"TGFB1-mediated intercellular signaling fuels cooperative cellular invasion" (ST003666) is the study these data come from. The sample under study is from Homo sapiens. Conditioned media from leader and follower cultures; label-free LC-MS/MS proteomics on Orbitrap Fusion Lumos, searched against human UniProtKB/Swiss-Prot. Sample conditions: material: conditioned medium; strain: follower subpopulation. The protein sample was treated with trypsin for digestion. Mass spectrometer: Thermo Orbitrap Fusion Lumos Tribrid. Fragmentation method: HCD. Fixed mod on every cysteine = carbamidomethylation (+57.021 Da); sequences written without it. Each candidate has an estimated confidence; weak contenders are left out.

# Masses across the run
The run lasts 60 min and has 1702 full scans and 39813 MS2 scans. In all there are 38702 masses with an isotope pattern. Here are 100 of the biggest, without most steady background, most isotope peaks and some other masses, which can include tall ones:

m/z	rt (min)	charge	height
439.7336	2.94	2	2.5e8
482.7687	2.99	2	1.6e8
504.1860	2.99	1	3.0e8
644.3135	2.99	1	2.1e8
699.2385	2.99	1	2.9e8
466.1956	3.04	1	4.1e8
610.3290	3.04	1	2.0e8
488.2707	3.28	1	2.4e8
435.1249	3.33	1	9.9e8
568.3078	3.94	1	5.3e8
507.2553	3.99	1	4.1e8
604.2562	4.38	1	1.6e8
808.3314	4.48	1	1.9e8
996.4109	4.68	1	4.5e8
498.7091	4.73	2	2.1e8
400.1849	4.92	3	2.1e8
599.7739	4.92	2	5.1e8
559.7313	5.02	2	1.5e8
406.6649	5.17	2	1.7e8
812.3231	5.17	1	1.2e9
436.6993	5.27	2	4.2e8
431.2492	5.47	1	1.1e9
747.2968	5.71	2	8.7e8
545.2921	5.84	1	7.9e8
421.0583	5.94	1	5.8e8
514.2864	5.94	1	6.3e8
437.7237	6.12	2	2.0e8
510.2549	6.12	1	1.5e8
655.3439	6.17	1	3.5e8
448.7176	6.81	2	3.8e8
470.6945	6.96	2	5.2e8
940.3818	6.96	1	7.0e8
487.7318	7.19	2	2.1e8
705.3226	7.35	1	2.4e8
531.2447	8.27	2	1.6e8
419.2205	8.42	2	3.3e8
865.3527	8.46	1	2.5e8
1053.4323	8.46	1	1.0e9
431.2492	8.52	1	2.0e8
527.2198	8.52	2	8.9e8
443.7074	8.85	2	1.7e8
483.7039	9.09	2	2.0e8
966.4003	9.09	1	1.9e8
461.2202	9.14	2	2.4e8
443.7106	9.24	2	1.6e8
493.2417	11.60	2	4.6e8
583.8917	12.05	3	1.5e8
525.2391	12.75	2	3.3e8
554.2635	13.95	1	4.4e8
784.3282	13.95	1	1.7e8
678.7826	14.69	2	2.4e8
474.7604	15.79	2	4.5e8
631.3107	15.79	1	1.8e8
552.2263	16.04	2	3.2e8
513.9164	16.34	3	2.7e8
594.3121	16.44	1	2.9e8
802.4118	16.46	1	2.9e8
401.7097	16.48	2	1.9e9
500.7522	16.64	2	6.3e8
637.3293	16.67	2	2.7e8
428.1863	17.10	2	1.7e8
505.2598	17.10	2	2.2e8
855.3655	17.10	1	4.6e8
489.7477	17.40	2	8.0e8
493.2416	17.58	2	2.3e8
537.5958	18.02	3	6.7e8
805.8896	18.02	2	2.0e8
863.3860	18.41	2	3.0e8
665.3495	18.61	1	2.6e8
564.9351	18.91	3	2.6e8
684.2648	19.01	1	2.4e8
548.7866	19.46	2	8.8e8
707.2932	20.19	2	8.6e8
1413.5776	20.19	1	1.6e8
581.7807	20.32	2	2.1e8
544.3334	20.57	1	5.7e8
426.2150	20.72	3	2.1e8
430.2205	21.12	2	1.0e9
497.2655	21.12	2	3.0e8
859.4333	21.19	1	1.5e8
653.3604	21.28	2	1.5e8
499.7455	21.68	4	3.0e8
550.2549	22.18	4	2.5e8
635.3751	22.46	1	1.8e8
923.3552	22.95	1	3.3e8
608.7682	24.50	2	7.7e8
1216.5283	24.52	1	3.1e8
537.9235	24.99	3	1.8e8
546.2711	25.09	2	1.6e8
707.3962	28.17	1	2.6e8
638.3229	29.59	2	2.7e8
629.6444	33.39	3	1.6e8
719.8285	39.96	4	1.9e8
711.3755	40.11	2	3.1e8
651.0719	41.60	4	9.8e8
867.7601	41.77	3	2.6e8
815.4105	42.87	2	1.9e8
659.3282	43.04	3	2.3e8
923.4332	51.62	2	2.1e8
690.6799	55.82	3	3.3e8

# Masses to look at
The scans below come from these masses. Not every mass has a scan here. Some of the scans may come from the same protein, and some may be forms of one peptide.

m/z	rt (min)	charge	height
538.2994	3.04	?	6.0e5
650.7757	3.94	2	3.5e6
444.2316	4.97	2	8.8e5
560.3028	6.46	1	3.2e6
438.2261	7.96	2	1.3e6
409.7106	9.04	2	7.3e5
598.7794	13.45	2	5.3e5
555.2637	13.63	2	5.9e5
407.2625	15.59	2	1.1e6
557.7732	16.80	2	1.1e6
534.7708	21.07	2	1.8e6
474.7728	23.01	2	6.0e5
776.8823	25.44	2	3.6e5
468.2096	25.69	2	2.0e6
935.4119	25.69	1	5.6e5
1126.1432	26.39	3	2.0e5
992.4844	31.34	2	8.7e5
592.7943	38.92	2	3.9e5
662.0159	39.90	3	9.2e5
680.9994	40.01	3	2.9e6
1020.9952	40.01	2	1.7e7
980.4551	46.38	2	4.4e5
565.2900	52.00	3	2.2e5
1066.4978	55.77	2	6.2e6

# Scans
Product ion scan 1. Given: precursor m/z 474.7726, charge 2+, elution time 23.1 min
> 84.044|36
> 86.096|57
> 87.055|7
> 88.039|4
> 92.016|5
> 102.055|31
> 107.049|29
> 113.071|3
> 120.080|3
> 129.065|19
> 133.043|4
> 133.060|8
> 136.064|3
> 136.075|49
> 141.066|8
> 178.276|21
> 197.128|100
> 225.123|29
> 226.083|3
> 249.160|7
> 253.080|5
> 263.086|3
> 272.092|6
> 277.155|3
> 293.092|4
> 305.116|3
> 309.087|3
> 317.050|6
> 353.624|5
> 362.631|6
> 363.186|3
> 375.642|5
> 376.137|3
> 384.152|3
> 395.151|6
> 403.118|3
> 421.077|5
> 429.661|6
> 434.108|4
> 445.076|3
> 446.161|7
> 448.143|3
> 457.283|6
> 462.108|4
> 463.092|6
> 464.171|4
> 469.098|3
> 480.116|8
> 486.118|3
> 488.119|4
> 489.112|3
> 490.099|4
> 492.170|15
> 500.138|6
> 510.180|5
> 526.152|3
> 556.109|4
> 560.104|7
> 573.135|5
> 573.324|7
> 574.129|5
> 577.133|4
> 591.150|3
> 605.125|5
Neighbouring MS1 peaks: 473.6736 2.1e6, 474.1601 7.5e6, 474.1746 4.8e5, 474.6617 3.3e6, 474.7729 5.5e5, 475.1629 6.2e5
Explained peaks: none
Interpretation: no confident match

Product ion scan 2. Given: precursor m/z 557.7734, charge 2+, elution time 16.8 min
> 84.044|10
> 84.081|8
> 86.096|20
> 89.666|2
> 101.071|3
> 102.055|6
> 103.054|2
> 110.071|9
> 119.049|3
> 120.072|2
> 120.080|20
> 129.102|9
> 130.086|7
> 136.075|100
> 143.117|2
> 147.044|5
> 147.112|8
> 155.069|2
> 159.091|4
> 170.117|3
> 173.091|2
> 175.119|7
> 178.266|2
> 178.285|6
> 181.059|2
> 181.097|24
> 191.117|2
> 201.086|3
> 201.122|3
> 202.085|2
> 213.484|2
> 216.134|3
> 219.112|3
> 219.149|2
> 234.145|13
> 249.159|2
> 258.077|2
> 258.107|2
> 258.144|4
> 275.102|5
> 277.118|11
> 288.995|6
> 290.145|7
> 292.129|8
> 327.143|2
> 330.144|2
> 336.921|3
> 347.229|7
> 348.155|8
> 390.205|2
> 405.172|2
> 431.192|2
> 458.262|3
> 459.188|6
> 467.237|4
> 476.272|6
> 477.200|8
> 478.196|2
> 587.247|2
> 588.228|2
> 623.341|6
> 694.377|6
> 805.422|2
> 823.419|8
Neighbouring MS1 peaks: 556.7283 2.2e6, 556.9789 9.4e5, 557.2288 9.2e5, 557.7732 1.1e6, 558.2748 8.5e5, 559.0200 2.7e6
Explained peaks: y1 (147.112), y2 (234.145), y3 (347.229), y4 (476.272), y5 (623.341), y6 (694.377), y7 (823.419), b2 (292.129), y1-H2O (129.102), y1-NH3 (130.086), y2-H2O (216.134), y4-H2O (458.262), y8-H2O^2 (467.237), b2-NH3 (275.102), internal EA-CO (173.091), internal AF-CO (191.117), internal EA (201.086), internal IS (201.122), internal AF (219.112), internal QE (258.107), internal FE (277.118), internal EAF-H2O (330.144), internal EAF (348.155), internal FEI (390.205), internal EAFE (477.200), E-H2O immonium (84.044), K-NH3 immonium (84.081), L/I immonium (86.096), Q immonium (101.071), E immonium (102.055), F immonium (120.080), Y immonium (136.075)
Interpretation: YQEAFEISK (confidence 0.99)

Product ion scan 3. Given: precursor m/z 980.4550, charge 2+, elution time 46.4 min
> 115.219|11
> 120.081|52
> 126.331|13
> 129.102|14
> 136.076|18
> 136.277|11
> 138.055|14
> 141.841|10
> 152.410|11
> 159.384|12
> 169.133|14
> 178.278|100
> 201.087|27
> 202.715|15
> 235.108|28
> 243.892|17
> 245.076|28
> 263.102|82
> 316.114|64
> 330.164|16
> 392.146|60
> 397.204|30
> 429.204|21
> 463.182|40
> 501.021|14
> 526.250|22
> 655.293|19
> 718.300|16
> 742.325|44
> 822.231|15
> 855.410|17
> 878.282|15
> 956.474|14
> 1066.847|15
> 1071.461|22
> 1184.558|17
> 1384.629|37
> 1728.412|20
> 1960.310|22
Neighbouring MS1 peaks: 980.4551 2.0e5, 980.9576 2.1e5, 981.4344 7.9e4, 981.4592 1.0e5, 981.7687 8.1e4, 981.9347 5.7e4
Explained peaks: y3 (397.204), y4 (526.250), y5 (655.293), y6 (742.325), y7 (855.410), y10 (1184.558), b2 (263.102), b3 (392.146), b4 (463.182), y1-H2O (129.102), a2 (235.108), internal EA (201.087), internal DE (245.076), internal DEA (316.114), internal LDT (330.164), F immonium (120.081), Y immonium (136.076)
Interpretation: FDEAIAELDTLSEESYK (confidence 0.99)

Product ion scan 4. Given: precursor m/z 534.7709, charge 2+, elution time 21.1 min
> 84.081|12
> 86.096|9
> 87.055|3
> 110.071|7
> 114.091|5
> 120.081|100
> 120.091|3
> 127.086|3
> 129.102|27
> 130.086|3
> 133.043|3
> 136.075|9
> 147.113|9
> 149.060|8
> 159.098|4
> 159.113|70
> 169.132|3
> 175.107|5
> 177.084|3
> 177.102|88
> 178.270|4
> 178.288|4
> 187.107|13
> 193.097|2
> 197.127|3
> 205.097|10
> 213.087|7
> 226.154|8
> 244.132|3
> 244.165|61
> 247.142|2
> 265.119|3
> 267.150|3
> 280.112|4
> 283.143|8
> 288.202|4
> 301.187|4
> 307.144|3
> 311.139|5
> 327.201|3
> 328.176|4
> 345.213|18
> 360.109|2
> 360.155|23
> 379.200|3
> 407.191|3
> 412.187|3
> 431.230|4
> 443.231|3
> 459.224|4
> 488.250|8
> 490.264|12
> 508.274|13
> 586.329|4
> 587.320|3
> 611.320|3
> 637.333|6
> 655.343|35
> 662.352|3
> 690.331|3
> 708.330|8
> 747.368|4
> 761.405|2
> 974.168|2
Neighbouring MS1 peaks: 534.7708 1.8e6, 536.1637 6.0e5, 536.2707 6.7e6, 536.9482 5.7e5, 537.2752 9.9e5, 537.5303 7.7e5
Explained peaks: y2 (175.107), y6 (662.352), b2 (187.107), b3 (244.132), b4 (407.191), b7 (747.368), b9-H2O^2 (488.250), a2 (159.113), a4 (379.200), internal PDF (360.155), internal PDFV (459.224), K-NH3 immonium (84.081), F immonium (120.081), Y immonium (136.075)
Interpretation: SVGYKPDFVG (confidence 0.35) / something else (confidence 0.65)

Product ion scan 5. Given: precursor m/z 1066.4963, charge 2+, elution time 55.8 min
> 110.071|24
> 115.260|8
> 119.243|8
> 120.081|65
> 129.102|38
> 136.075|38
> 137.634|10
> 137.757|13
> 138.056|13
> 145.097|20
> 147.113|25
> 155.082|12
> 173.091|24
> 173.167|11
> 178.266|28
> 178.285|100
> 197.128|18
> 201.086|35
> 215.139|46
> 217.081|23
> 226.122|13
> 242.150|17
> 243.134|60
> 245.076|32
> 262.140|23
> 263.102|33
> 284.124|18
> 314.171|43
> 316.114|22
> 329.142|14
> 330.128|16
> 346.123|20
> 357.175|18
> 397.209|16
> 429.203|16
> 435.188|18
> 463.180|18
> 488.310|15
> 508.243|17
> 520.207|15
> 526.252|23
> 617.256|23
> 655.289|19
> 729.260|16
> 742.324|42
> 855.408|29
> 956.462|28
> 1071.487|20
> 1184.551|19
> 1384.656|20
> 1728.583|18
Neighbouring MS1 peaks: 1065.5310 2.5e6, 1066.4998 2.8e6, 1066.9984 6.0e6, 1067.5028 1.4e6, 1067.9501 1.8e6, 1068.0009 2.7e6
Against scan 3, this peptide measures about 172.08 Da heavier. The peaks in common include that scan's y3, y4, y5, y6, y7 and y10. Shifted by that mass: that scan's b2 to 435.188 (b4 here).
Explained peaks: y1 (147.113), y3 (397.209), y4 (526.252), y5 (655.289), y6 (742.324), y7 (855.408), y8 (956.462), y9 (1071.487), y10 (1184.551), y12 (1384.656), b2 (173.091), b4 (435.188), y1-H2O (129.102), y4-H2O (508.243), b2-H2O (155.082), b6-H2O (617.256), a2 (145.097), internal EAI (314.171), internal DEA (316.114), internal SEE (346.123), internal AFDE (463.180), F immonium (120.081), Y immonium (136.075)
Interpretation: TAFDEAIAELDTLSEESYK (confidence 0.99)

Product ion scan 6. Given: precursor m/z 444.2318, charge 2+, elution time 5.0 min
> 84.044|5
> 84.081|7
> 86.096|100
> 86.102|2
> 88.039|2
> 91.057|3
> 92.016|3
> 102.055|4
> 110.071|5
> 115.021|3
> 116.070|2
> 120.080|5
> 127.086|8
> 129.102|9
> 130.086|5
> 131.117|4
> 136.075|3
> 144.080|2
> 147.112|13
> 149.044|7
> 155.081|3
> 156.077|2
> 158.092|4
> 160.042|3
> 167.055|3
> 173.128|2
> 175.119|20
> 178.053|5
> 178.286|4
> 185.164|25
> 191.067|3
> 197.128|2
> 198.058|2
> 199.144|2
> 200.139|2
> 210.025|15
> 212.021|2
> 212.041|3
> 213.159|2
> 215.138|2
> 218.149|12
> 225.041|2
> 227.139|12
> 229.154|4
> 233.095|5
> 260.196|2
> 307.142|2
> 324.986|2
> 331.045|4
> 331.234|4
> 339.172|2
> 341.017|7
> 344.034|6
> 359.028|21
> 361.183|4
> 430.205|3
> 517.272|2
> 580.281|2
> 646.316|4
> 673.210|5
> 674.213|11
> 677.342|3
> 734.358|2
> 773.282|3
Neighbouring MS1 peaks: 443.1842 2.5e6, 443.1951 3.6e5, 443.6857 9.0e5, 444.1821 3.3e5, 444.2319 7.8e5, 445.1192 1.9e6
Explained peaks: y1 (175.119), y4 (517.272), y5 (646.316), y1-NH3 (158.092), E-H2O immonium (84.044), L/I immonium (86.096), D immonium (88.039), E immonium (102.055)
Interpretation: QLENDLR (confidence 0.30) / something else (confidence 0.70)

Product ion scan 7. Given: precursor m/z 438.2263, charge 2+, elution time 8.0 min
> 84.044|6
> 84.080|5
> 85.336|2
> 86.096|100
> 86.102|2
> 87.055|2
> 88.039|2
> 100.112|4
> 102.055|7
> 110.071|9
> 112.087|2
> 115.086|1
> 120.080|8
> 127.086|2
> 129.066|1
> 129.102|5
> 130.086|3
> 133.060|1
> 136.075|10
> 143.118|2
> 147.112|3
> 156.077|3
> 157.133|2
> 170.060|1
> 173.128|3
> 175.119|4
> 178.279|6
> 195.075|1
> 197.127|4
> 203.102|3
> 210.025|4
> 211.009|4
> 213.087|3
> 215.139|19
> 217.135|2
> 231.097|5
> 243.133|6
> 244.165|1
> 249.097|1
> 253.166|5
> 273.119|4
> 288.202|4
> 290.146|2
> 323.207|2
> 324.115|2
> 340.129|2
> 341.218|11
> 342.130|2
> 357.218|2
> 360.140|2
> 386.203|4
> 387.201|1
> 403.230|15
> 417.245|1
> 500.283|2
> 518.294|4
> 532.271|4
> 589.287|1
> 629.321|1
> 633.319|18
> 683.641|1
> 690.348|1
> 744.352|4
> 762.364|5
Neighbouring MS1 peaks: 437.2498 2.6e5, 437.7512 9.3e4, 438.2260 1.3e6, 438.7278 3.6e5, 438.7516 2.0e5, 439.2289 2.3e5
Explained peaks: y2 (290.146), y3 (403.230), y4 (532.271), y5 (633.319), y6 (762.364), b2 (243.133), y2-NH3 (273.119), y3-NH3 (386.203), y6-H2O (744.352), a2 (215.139), internal ET-CO (203.102), internal ET-H2O (213.087), internal ET (231.097), internal ETE-H2O (342.130), internal ETE (360.140), internal TELR (500.283), E-H2O immonium (84.044), L/I immonium (86.096), D immonium (88.039), E immonium (102.055), R-NH3 immonium (112.087)
Interpretation: IETELRD (confidence 0.98)

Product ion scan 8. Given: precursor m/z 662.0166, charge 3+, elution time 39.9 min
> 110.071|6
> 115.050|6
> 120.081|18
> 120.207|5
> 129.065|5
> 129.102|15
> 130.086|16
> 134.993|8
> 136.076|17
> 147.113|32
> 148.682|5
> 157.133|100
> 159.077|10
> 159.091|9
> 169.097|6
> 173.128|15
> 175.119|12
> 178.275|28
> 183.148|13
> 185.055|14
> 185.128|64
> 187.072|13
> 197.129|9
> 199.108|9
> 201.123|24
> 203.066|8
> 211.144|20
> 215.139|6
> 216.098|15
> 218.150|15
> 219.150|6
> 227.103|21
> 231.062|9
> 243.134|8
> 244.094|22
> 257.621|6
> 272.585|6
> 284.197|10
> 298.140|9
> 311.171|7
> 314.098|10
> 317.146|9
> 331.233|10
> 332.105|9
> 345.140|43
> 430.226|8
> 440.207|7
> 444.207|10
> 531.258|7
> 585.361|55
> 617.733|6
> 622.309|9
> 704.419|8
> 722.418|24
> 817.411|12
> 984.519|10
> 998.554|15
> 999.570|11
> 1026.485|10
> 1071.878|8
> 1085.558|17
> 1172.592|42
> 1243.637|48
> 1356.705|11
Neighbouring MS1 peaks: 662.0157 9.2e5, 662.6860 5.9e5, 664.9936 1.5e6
Explained peaks: y1 (147.113), y5 (585.361), y6 (722.418), y8 (984.519), y9 (1085.558), y10 (1172.592), y11 (1243.637), y12 (1356.705), b2 (185.128), b3 (284.197), y1-H2O (129.102), y1-NH3 (130.086), a2 (157.133), internal GG (115.050), internal TG (159.077), internal VT-CO (173.128), internal GE (187.072), internal PE-CO (199.108), internal VT (201.123), internal EI-CO (215.139), internal TGG (216.098), internal PE (227.103), internal EI (243.134), internal GGE (244.094), internal TGGE (345.140), H immonium (110.071), F immonium (120.081)
Interpretation: ALVTGGEIASTFDHPELVK (confidence 0.99)

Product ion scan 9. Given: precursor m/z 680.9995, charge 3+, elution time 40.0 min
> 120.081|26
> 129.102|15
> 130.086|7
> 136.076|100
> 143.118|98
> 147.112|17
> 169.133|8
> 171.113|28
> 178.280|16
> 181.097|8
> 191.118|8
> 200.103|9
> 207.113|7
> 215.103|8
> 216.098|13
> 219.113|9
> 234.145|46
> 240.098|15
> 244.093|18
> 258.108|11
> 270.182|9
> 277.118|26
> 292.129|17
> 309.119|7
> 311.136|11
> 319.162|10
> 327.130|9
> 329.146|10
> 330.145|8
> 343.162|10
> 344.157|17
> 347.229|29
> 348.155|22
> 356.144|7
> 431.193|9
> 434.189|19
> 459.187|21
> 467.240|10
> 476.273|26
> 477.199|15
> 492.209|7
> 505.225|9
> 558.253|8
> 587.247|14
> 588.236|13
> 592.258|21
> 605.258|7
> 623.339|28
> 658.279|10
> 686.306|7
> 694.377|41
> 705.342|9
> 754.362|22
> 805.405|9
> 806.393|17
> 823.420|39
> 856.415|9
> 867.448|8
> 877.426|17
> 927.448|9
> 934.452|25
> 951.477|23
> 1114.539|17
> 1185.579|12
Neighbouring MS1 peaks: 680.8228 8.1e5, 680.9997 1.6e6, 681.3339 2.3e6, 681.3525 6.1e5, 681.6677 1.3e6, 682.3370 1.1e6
Against scan 2, the neutral mass is about 926.44 Da heavier. Shared peaks include that scan's y1, y2, y3, y4, y5, y6 and y7.
Explained peaks: y1 (147.112), y2 (234.145), y3 (347.229), y4 (476.273), y5 (623.339), y6 (694.377), y7 (823.420), y8 (951.477), y9 (1114.539), y10 (1185.579), b2 (171.113), b3 (270.182), b8 (856.415), b9 (927.448), y1-H2O (129.102), y1-NH3 (130.086), y7-H2O (805.405), y7-NH3 (806.393), y8-NH3 (934.452), y8-H2O^2 (467.240), a2 (143.118), internal AF-CO (191.118), internal QA (200.103), internal VD (215.103), internal QS (216.098), internal AF (219.113), internal QE-H2O (240.098), internal DQ (244.093), internal QE (258.108), internal FE (277.118), internal YQ (292.129), internal QEA-H2O (311.136), internal QEA (329.146), internal EAF-H2O (330.145), internal VDQ (343.162), internal QSQ (344.157), internal EAF (348.155), internal EAFE (477.199), internal AYQE (492.209), F immonium (120.081), Y immonium (136.076)
Interpretation: GIVDQSQQAYQEAFEISK (confidence 0.99)

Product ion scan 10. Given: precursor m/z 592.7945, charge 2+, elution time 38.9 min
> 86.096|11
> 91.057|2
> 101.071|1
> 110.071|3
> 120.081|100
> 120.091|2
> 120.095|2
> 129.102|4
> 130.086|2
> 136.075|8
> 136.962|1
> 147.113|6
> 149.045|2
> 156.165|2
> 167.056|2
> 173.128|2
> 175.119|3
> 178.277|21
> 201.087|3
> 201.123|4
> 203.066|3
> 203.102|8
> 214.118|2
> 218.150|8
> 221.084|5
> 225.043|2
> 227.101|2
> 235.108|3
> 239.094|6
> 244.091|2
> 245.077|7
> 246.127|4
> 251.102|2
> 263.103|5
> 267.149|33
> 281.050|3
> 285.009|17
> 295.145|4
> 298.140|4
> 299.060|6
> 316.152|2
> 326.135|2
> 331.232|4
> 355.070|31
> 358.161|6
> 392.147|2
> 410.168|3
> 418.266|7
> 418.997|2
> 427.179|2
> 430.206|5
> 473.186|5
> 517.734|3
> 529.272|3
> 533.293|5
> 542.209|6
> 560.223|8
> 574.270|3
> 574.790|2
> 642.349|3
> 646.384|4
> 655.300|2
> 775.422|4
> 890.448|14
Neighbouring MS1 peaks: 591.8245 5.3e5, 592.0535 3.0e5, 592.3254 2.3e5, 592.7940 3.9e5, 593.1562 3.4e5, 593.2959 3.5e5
Explained peaks: y1 (147.113), y2 (218.150), y3 (331.232), y4 (418.266), y5 (533.293), y5^2 (267.149), y6 (646.384), y7 (775.422), y8 (890.448), b2 (295.145), b3 (410.168), y1-H2O (129.102), y1-NH3 (130.086), y2-NH3 (201.123), internal DS (203.066), internal FD-CO (235.108), internal DE (245.077), internal FD (263.103), internal LDS-H2O (298.140), internal LDS (316.152), internal DEL (358.161), internal FDE (392.147), internal DELD (473.186), L/I immonium (86.096), F immonium (120.081)
Interpretation: FFDELDSIAK (confidence 0.99)

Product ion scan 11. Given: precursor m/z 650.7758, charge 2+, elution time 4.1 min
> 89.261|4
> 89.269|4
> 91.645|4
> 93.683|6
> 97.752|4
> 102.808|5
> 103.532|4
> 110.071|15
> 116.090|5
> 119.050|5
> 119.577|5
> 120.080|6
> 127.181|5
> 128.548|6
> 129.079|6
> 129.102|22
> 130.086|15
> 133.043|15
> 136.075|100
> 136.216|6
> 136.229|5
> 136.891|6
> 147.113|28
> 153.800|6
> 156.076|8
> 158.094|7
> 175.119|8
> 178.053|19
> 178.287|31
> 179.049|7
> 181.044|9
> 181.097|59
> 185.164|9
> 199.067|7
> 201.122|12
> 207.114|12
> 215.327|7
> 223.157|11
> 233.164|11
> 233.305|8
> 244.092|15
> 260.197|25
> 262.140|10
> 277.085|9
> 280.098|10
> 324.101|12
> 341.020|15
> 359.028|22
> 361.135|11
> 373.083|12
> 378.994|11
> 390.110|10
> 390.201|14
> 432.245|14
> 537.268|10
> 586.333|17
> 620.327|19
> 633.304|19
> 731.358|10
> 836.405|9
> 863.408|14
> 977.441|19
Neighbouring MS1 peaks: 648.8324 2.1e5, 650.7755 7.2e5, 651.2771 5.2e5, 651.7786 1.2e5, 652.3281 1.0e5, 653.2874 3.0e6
Explained peaks: y1 (147.113), y2 (260.197), y4 (432.245), y6 (620.327), y8 (863.408), y9 (977.441), b2 (324.101), y1-H2O (129.102), y1-NH3 (130.086), y7-NH3 (731.358), internal STGD (361.135), internal CND (390.110), C(cam) immonium (133.043), Y immonium (136.075)
Interpretation: YCNDQSTGDIK (confidence 0.99)

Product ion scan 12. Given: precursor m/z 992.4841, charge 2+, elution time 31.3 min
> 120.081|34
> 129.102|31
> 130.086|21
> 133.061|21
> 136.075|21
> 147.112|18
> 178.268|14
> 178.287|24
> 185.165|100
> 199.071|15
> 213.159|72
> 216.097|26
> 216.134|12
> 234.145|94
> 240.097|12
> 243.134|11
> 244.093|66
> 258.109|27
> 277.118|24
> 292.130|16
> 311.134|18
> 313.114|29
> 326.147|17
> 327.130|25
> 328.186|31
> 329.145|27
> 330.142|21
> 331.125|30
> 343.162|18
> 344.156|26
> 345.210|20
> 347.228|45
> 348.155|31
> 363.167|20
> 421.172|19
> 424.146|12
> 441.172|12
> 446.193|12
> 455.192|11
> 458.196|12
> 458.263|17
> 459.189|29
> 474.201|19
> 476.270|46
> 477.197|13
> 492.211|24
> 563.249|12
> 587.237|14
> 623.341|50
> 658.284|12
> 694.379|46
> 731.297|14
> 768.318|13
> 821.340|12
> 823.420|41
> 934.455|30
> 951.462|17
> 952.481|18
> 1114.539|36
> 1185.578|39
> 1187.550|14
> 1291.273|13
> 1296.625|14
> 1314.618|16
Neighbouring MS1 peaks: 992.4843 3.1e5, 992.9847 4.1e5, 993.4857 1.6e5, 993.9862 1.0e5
Against scan 9, the neutral mass is about 57.02 Da lighter. The peaks in common include scan 9's y2, y3, y4, y5, y6, y7, y9 and y10. Moved by the same mass: scan 9's b3 to 213.159 (b2 here).
Explained peaks: y1 (147.112), y2 (234.145), y3 (347.228), y4 (476.270), y5 (623.341), y6 (694.379), y7 (823.420), y9 (1114.539), y10 (1185.578), b2 (213.159), b3 (328.186), y1-H2O (129.102), y1-NH3 (130.086), y2-H2O (216.134), y4-H2O (458.263), y8-NH3 (934.455), a2 (185.165), internal QS (216.097), internal QE-H2O (240.097), internal EI (243.134), internal DQ (244.093), internal QE (258.109), internal FE (277.118), internal YQ (292.130), internal QEA-H2O (311.134), internal DQS-H2O (313.114), internal QSQ-H2O (326.147), internal QEA (329.145), internal EAF-H2O (330.142), internal DQS (331.125), internal VDQ (343.162), internal QSQ (344.156), internal EAF (348.155), internal QAY (363.167), internal YQE (421.172), internal EAFE (477.197), internal AYQE (492.211), F immonium (120.081), Y immonium (136.075)
Interpretation: IVDQSQQAYQEAFEISK (confidence 0.99)

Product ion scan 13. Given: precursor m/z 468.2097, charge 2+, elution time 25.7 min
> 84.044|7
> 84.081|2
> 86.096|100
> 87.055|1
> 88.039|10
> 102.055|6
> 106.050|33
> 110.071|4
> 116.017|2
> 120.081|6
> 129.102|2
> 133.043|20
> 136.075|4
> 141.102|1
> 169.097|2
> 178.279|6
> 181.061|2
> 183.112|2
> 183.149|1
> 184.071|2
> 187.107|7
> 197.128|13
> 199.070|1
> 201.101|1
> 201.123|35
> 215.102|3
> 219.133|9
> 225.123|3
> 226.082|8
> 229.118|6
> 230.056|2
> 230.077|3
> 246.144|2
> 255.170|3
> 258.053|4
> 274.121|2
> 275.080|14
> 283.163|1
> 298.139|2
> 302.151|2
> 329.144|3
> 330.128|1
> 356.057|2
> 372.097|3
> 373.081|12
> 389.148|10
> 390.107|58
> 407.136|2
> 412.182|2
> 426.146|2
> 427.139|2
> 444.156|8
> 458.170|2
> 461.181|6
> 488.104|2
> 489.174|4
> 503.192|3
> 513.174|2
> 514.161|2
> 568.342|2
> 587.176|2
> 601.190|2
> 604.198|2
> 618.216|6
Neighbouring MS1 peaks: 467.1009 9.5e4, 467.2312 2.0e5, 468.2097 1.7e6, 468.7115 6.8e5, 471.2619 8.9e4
Explained peaks: y1 (106.050), y2 (219.133), b2 (229.118), b3 (389.148), b4 (503.192), b5 (618.216), b5-NH3 (601.190), a1 (88.039), a2 (201.123), internal DV-CO (187.107), internal DV (215.102), internal ND (230.077), internal IC (274.121), internal CN (275.080), internal NDV (329.144), internal CND (390.107), internal CNDV (489.174), L/I immonium (86.096), N immonium (87.055), C(cam) immonium (133.043)
Interpretation: DICNDVLS (confidence 0.98)

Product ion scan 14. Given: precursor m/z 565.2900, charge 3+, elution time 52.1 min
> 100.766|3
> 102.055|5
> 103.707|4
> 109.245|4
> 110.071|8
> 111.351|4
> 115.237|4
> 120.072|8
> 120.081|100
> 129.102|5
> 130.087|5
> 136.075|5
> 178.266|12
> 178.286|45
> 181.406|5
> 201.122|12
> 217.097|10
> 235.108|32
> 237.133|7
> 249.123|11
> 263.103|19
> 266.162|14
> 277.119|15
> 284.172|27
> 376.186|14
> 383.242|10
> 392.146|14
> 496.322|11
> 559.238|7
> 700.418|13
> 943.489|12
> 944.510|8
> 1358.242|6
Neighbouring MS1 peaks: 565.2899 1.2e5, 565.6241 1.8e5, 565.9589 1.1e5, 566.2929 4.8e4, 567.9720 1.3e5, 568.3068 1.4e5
Explained peaks: y2 (284.172), y3 (383.242), y4 (496.322), y6 (700.418), y8 (943.489), b2 (263.103), y1-H2O (129.102), y1-NH3 (130.087), y2-H2O (266.162), a2 (235.108), internal VH (237.133), internal FE-CO (249.123), internal FE (277.119), internal FEV (376.186), internal DFE (392.146), E immonium (102.055), H immonium (110.071), F immonium (120.081)
Interpretation: FDFEVLNEGFLVHK (confidence 0.90)

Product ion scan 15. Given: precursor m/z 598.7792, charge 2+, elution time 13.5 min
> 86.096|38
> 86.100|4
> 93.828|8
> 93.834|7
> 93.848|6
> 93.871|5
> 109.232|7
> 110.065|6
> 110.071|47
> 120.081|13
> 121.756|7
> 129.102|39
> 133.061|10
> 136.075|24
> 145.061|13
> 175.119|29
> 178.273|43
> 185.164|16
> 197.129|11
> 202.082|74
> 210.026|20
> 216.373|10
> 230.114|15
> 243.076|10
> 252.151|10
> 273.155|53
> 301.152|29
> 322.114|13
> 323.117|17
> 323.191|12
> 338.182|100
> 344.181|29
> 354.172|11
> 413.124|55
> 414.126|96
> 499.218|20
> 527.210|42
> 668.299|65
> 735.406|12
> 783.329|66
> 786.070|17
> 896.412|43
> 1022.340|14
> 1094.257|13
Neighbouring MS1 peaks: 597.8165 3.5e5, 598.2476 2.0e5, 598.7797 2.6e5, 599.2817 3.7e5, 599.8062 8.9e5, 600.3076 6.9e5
Explained peaks: y1 (175.119), y2 (338.182), y6 (668.299), y7 (783.329), y8 (896.412), b2 (145.061), b3 (202.082), b4 (301.152), a4 (273.155), L/I immonium (86.096), Y immonium (136.075)
Interpretation: SGGVLDASGDYR (confidence 0.99)

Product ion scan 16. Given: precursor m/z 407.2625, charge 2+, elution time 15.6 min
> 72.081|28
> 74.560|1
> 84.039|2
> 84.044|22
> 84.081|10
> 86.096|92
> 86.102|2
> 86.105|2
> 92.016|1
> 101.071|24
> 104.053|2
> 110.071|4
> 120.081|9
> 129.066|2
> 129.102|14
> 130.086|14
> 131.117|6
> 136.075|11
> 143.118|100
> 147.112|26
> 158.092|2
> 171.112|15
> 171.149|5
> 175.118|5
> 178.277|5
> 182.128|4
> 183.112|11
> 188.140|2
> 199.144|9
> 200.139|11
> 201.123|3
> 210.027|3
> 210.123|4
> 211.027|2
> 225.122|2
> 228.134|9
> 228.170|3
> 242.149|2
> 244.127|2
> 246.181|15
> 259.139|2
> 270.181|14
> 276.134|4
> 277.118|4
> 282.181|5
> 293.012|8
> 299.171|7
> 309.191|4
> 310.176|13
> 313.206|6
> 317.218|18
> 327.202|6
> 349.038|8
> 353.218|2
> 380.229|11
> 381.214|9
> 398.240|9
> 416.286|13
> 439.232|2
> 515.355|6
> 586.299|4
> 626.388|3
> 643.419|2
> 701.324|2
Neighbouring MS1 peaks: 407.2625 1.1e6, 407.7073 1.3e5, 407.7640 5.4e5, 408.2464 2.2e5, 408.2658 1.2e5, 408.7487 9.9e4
Explained peaks: y1 (147.112), y2 (246.181), y3 (317.218), y4 (416.286), y5 (515.355), y6 (643.419), b2 (171.112), b3 (299.171), b4 (398.240), y1-H2O (129.102), y1-NH3 (130.086), y2-H2O (228.170), y6-NH3 (626.388), b4-H2O (380.229), b4-NH3 (381.214), a2 (143.118), internal VV-CO (171.149), internal VV (199.144), internal QV-CO (200.139), internal QV (228.134), internal LQ (242.149), internal VVA (270.181), internal QVV (327.202), V immonium (72.081), Q-NH3 immonium (84.044), K-NH3 immonium (84.081), L/I immonium (86.096), Q immonium (101.071)
Interpretation: GLQVVAVK (confidence 0.99)

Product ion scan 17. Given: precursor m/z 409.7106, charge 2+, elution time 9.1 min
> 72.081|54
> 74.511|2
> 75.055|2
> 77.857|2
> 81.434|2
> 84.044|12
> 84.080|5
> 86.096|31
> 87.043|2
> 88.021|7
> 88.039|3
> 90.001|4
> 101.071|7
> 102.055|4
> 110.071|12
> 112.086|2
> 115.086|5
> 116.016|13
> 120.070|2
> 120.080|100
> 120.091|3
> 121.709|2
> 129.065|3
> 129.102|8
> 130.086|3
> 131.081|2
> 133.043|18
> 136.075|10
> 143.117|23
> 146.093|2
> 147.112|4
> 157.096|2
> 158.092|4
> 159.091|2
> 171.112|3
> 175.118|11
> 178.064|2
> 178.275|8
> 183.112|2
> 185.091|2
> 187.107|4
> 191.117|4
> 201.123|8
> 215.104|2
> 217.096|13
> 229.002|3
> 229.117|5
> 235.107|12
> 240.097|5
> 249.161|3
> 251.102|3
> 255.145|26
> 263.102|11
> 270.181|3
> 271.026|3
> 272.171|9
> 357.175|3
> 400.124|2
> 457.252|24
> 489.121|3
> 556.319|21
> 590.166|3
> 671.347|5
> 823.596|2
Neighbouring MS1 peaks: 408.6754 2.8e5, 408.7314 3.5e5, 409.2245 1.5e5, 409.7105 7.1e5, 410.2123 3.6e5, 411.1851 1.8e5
Explained peaks: y1 (175.118), y2 (272.171), y4 (457.252), y5 (556.319), y6 (671.347), b2 (263.102), y1-NH3 (158.092), y2-NH3 (255.145), a2 (235.107), internal VG-CO (129.102), internal VG (157.096), internal DV-CO (187.107), internal DV (215.104), V immonium (72.081), Q-NH3 immonium (84.044), D immonium (88.039), Q immonium (101.071), R-NH3 immonium (112.086), F immonium (120.080)
Interpretation: FDVGQPR (confidence 0.98)

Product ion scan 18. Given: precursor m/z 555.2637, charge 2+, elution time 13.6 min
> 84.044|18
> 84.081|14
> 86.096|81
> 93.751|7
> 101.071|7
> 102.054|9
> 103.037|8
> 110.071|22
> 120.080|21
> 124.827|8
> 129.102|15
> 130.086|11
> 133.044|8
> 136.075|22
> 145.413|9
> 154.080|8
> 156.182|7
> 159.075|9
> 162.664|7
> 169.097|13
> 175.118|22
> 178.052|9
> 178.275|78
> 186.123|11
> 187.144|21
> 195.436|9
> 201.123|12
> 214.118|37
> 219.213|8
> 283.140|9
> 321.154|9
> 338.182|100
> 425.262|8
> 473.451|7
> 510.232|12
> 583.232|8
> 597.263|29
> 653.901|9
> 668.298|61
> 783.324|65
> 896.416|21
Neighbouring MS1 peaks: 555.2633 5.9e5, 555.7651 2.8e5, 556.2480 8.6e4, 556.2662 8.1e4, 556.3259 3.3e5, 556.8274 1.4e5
Compared with scan 15, this peptide measures about 87.03 Da lighter. The peaks in common include scan 15's y1, y2, y6, y7 and y8. Shifted by that mass: that scan's b4 to 214.118 (b3 here).
Explained peaks: y1 (175.118), y2 (338.182), y4 (510.232), y5 (597.263), y6 (668.298), y7 (783.324), y8 (896.416), b3 (214.118), y2-NH3 (321.154), a3 (186.123), internal AS (159.075), L/I immonium (86.096), Y immonium (136.075)
Interpretation: GGVLDASGDYR (confidence 0.99)

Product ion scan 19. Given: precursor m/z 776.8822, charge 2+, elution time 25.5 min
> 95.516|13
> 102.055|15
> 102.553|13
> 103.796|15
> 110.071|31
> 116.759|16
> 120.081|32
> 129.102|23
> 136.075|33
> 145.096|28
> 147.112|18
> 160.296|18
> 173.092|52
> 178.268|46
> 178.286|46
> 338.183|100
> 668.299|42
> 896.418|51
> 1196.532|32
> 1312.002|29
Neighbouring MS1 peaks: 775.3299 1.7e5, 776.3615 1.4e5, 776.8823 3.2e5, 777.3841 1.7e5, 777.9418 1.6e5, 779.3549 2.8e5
Compared with scan 15, the neutral mass is about 356.21 Da heavier. The peaks in common include scan 15's y2, y6 and y8.
Explained peaks: y2 (338.183), y6 (668.299), y8 (896.418), y12 (1196.532), b2 (173.092), a2 (145.096), Y immonium (136.075)
Interpretation: TALASGGVLDASGDYR (confidence 0.90)

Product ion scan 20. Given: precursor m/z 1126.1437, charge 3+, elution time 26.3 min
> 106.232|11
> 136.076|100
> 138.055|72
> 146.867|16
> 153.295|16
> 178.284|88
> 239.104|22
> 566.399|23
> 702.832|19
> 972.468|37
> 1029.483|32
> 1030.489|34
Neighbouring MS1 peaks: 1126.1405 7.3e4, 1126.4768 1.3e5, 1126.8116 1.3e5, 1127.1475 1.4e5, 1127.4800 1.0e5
Explained peaks: y2 (239.104), b10 (972.468), b11 (1029.483), Y immonium (136.076), b11+i (1030.489)
Interpretation: RFPSGNQGGAGPSQGSGGGTGGSVYTEDNDDDLYG (confidence 0.60) / something else (confidence 0.40)

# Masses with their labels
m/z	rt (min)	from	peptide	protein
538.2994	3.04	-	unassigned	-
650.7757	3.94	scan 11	YCNDQSTGDIK	HPRT1
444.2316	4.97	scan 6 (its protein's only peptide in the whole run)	QLENDLR (only a guess)	INA, if the peptide is right (rests on one peptide)
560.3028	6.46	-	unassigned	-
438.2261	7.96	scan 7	IETELRD	YWHAZ
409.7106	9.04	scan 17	FDVGQPR	IGF2R
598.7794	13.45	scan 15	SGGVLDASGDYR	B4GAT1
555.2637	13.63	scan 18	GGVLDASGDYR	B4GAT1
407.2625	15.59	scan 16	GLQVVAVK	HSPD1 (or a close relative)
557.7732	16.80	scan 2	YQEAFEISK	YWHAZ (or a close relative)
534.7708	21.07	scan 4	SVGYKPDFVG (only a guess)	HPRT1, if the peptide is right
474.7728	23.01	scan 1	unassigned	-
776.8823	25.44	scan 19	TALASGGVLDASGDYR	B4GAT1
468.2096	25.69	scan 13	DICNDVLS	YWHAZ
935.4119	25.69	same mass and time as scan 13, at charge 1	DICNDVLS	YWHAZ
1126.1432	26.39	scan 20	RFPSGNQGGAGPSQGSGGGTGGSVYTEDNDDDLYG (uncertain)	VCP, if the peptide is right
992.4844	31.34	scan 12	IVDQSQQAYQEAFEISK	YWHAZ
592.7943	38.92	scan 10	FFDELDSIAK	VCP
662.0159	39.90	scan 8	ALVTGGEIASTFDHPELVK	CCT2
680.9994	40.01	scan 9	GIVDQSQQAYQEAFEISK	YWHAZ
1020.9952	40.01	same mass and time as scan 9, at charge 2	GIVDQSQQAYQEAFEISK	YWHAZ
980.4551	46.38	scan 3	FDEAIAELDTLSEESYK	YWHAZ
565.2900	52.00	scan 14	FDFEVLNEGFLVHK	B4GAT1
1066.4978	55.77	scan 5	TAFDEAIAELDTLSEESYK	YWHAZ

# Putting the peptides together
- Scans 2, 3, 5, 7, 9, 12 and 13: 7 peptides of 14-3-3 protein zeta/delta (YWHAZ, P63104). These scans cover residues 86-99, 140-157 and 194-212 of its 245 residues. 1 of the peptides could also come from a close relative.
- Scans 14, 15, 18 and 19: 4 peptides of Beta-1,4-glucuronyltransferase 1 (B4GAT1, O43505). These scans cover residues 65-80 and 361-374 of its 415 residues.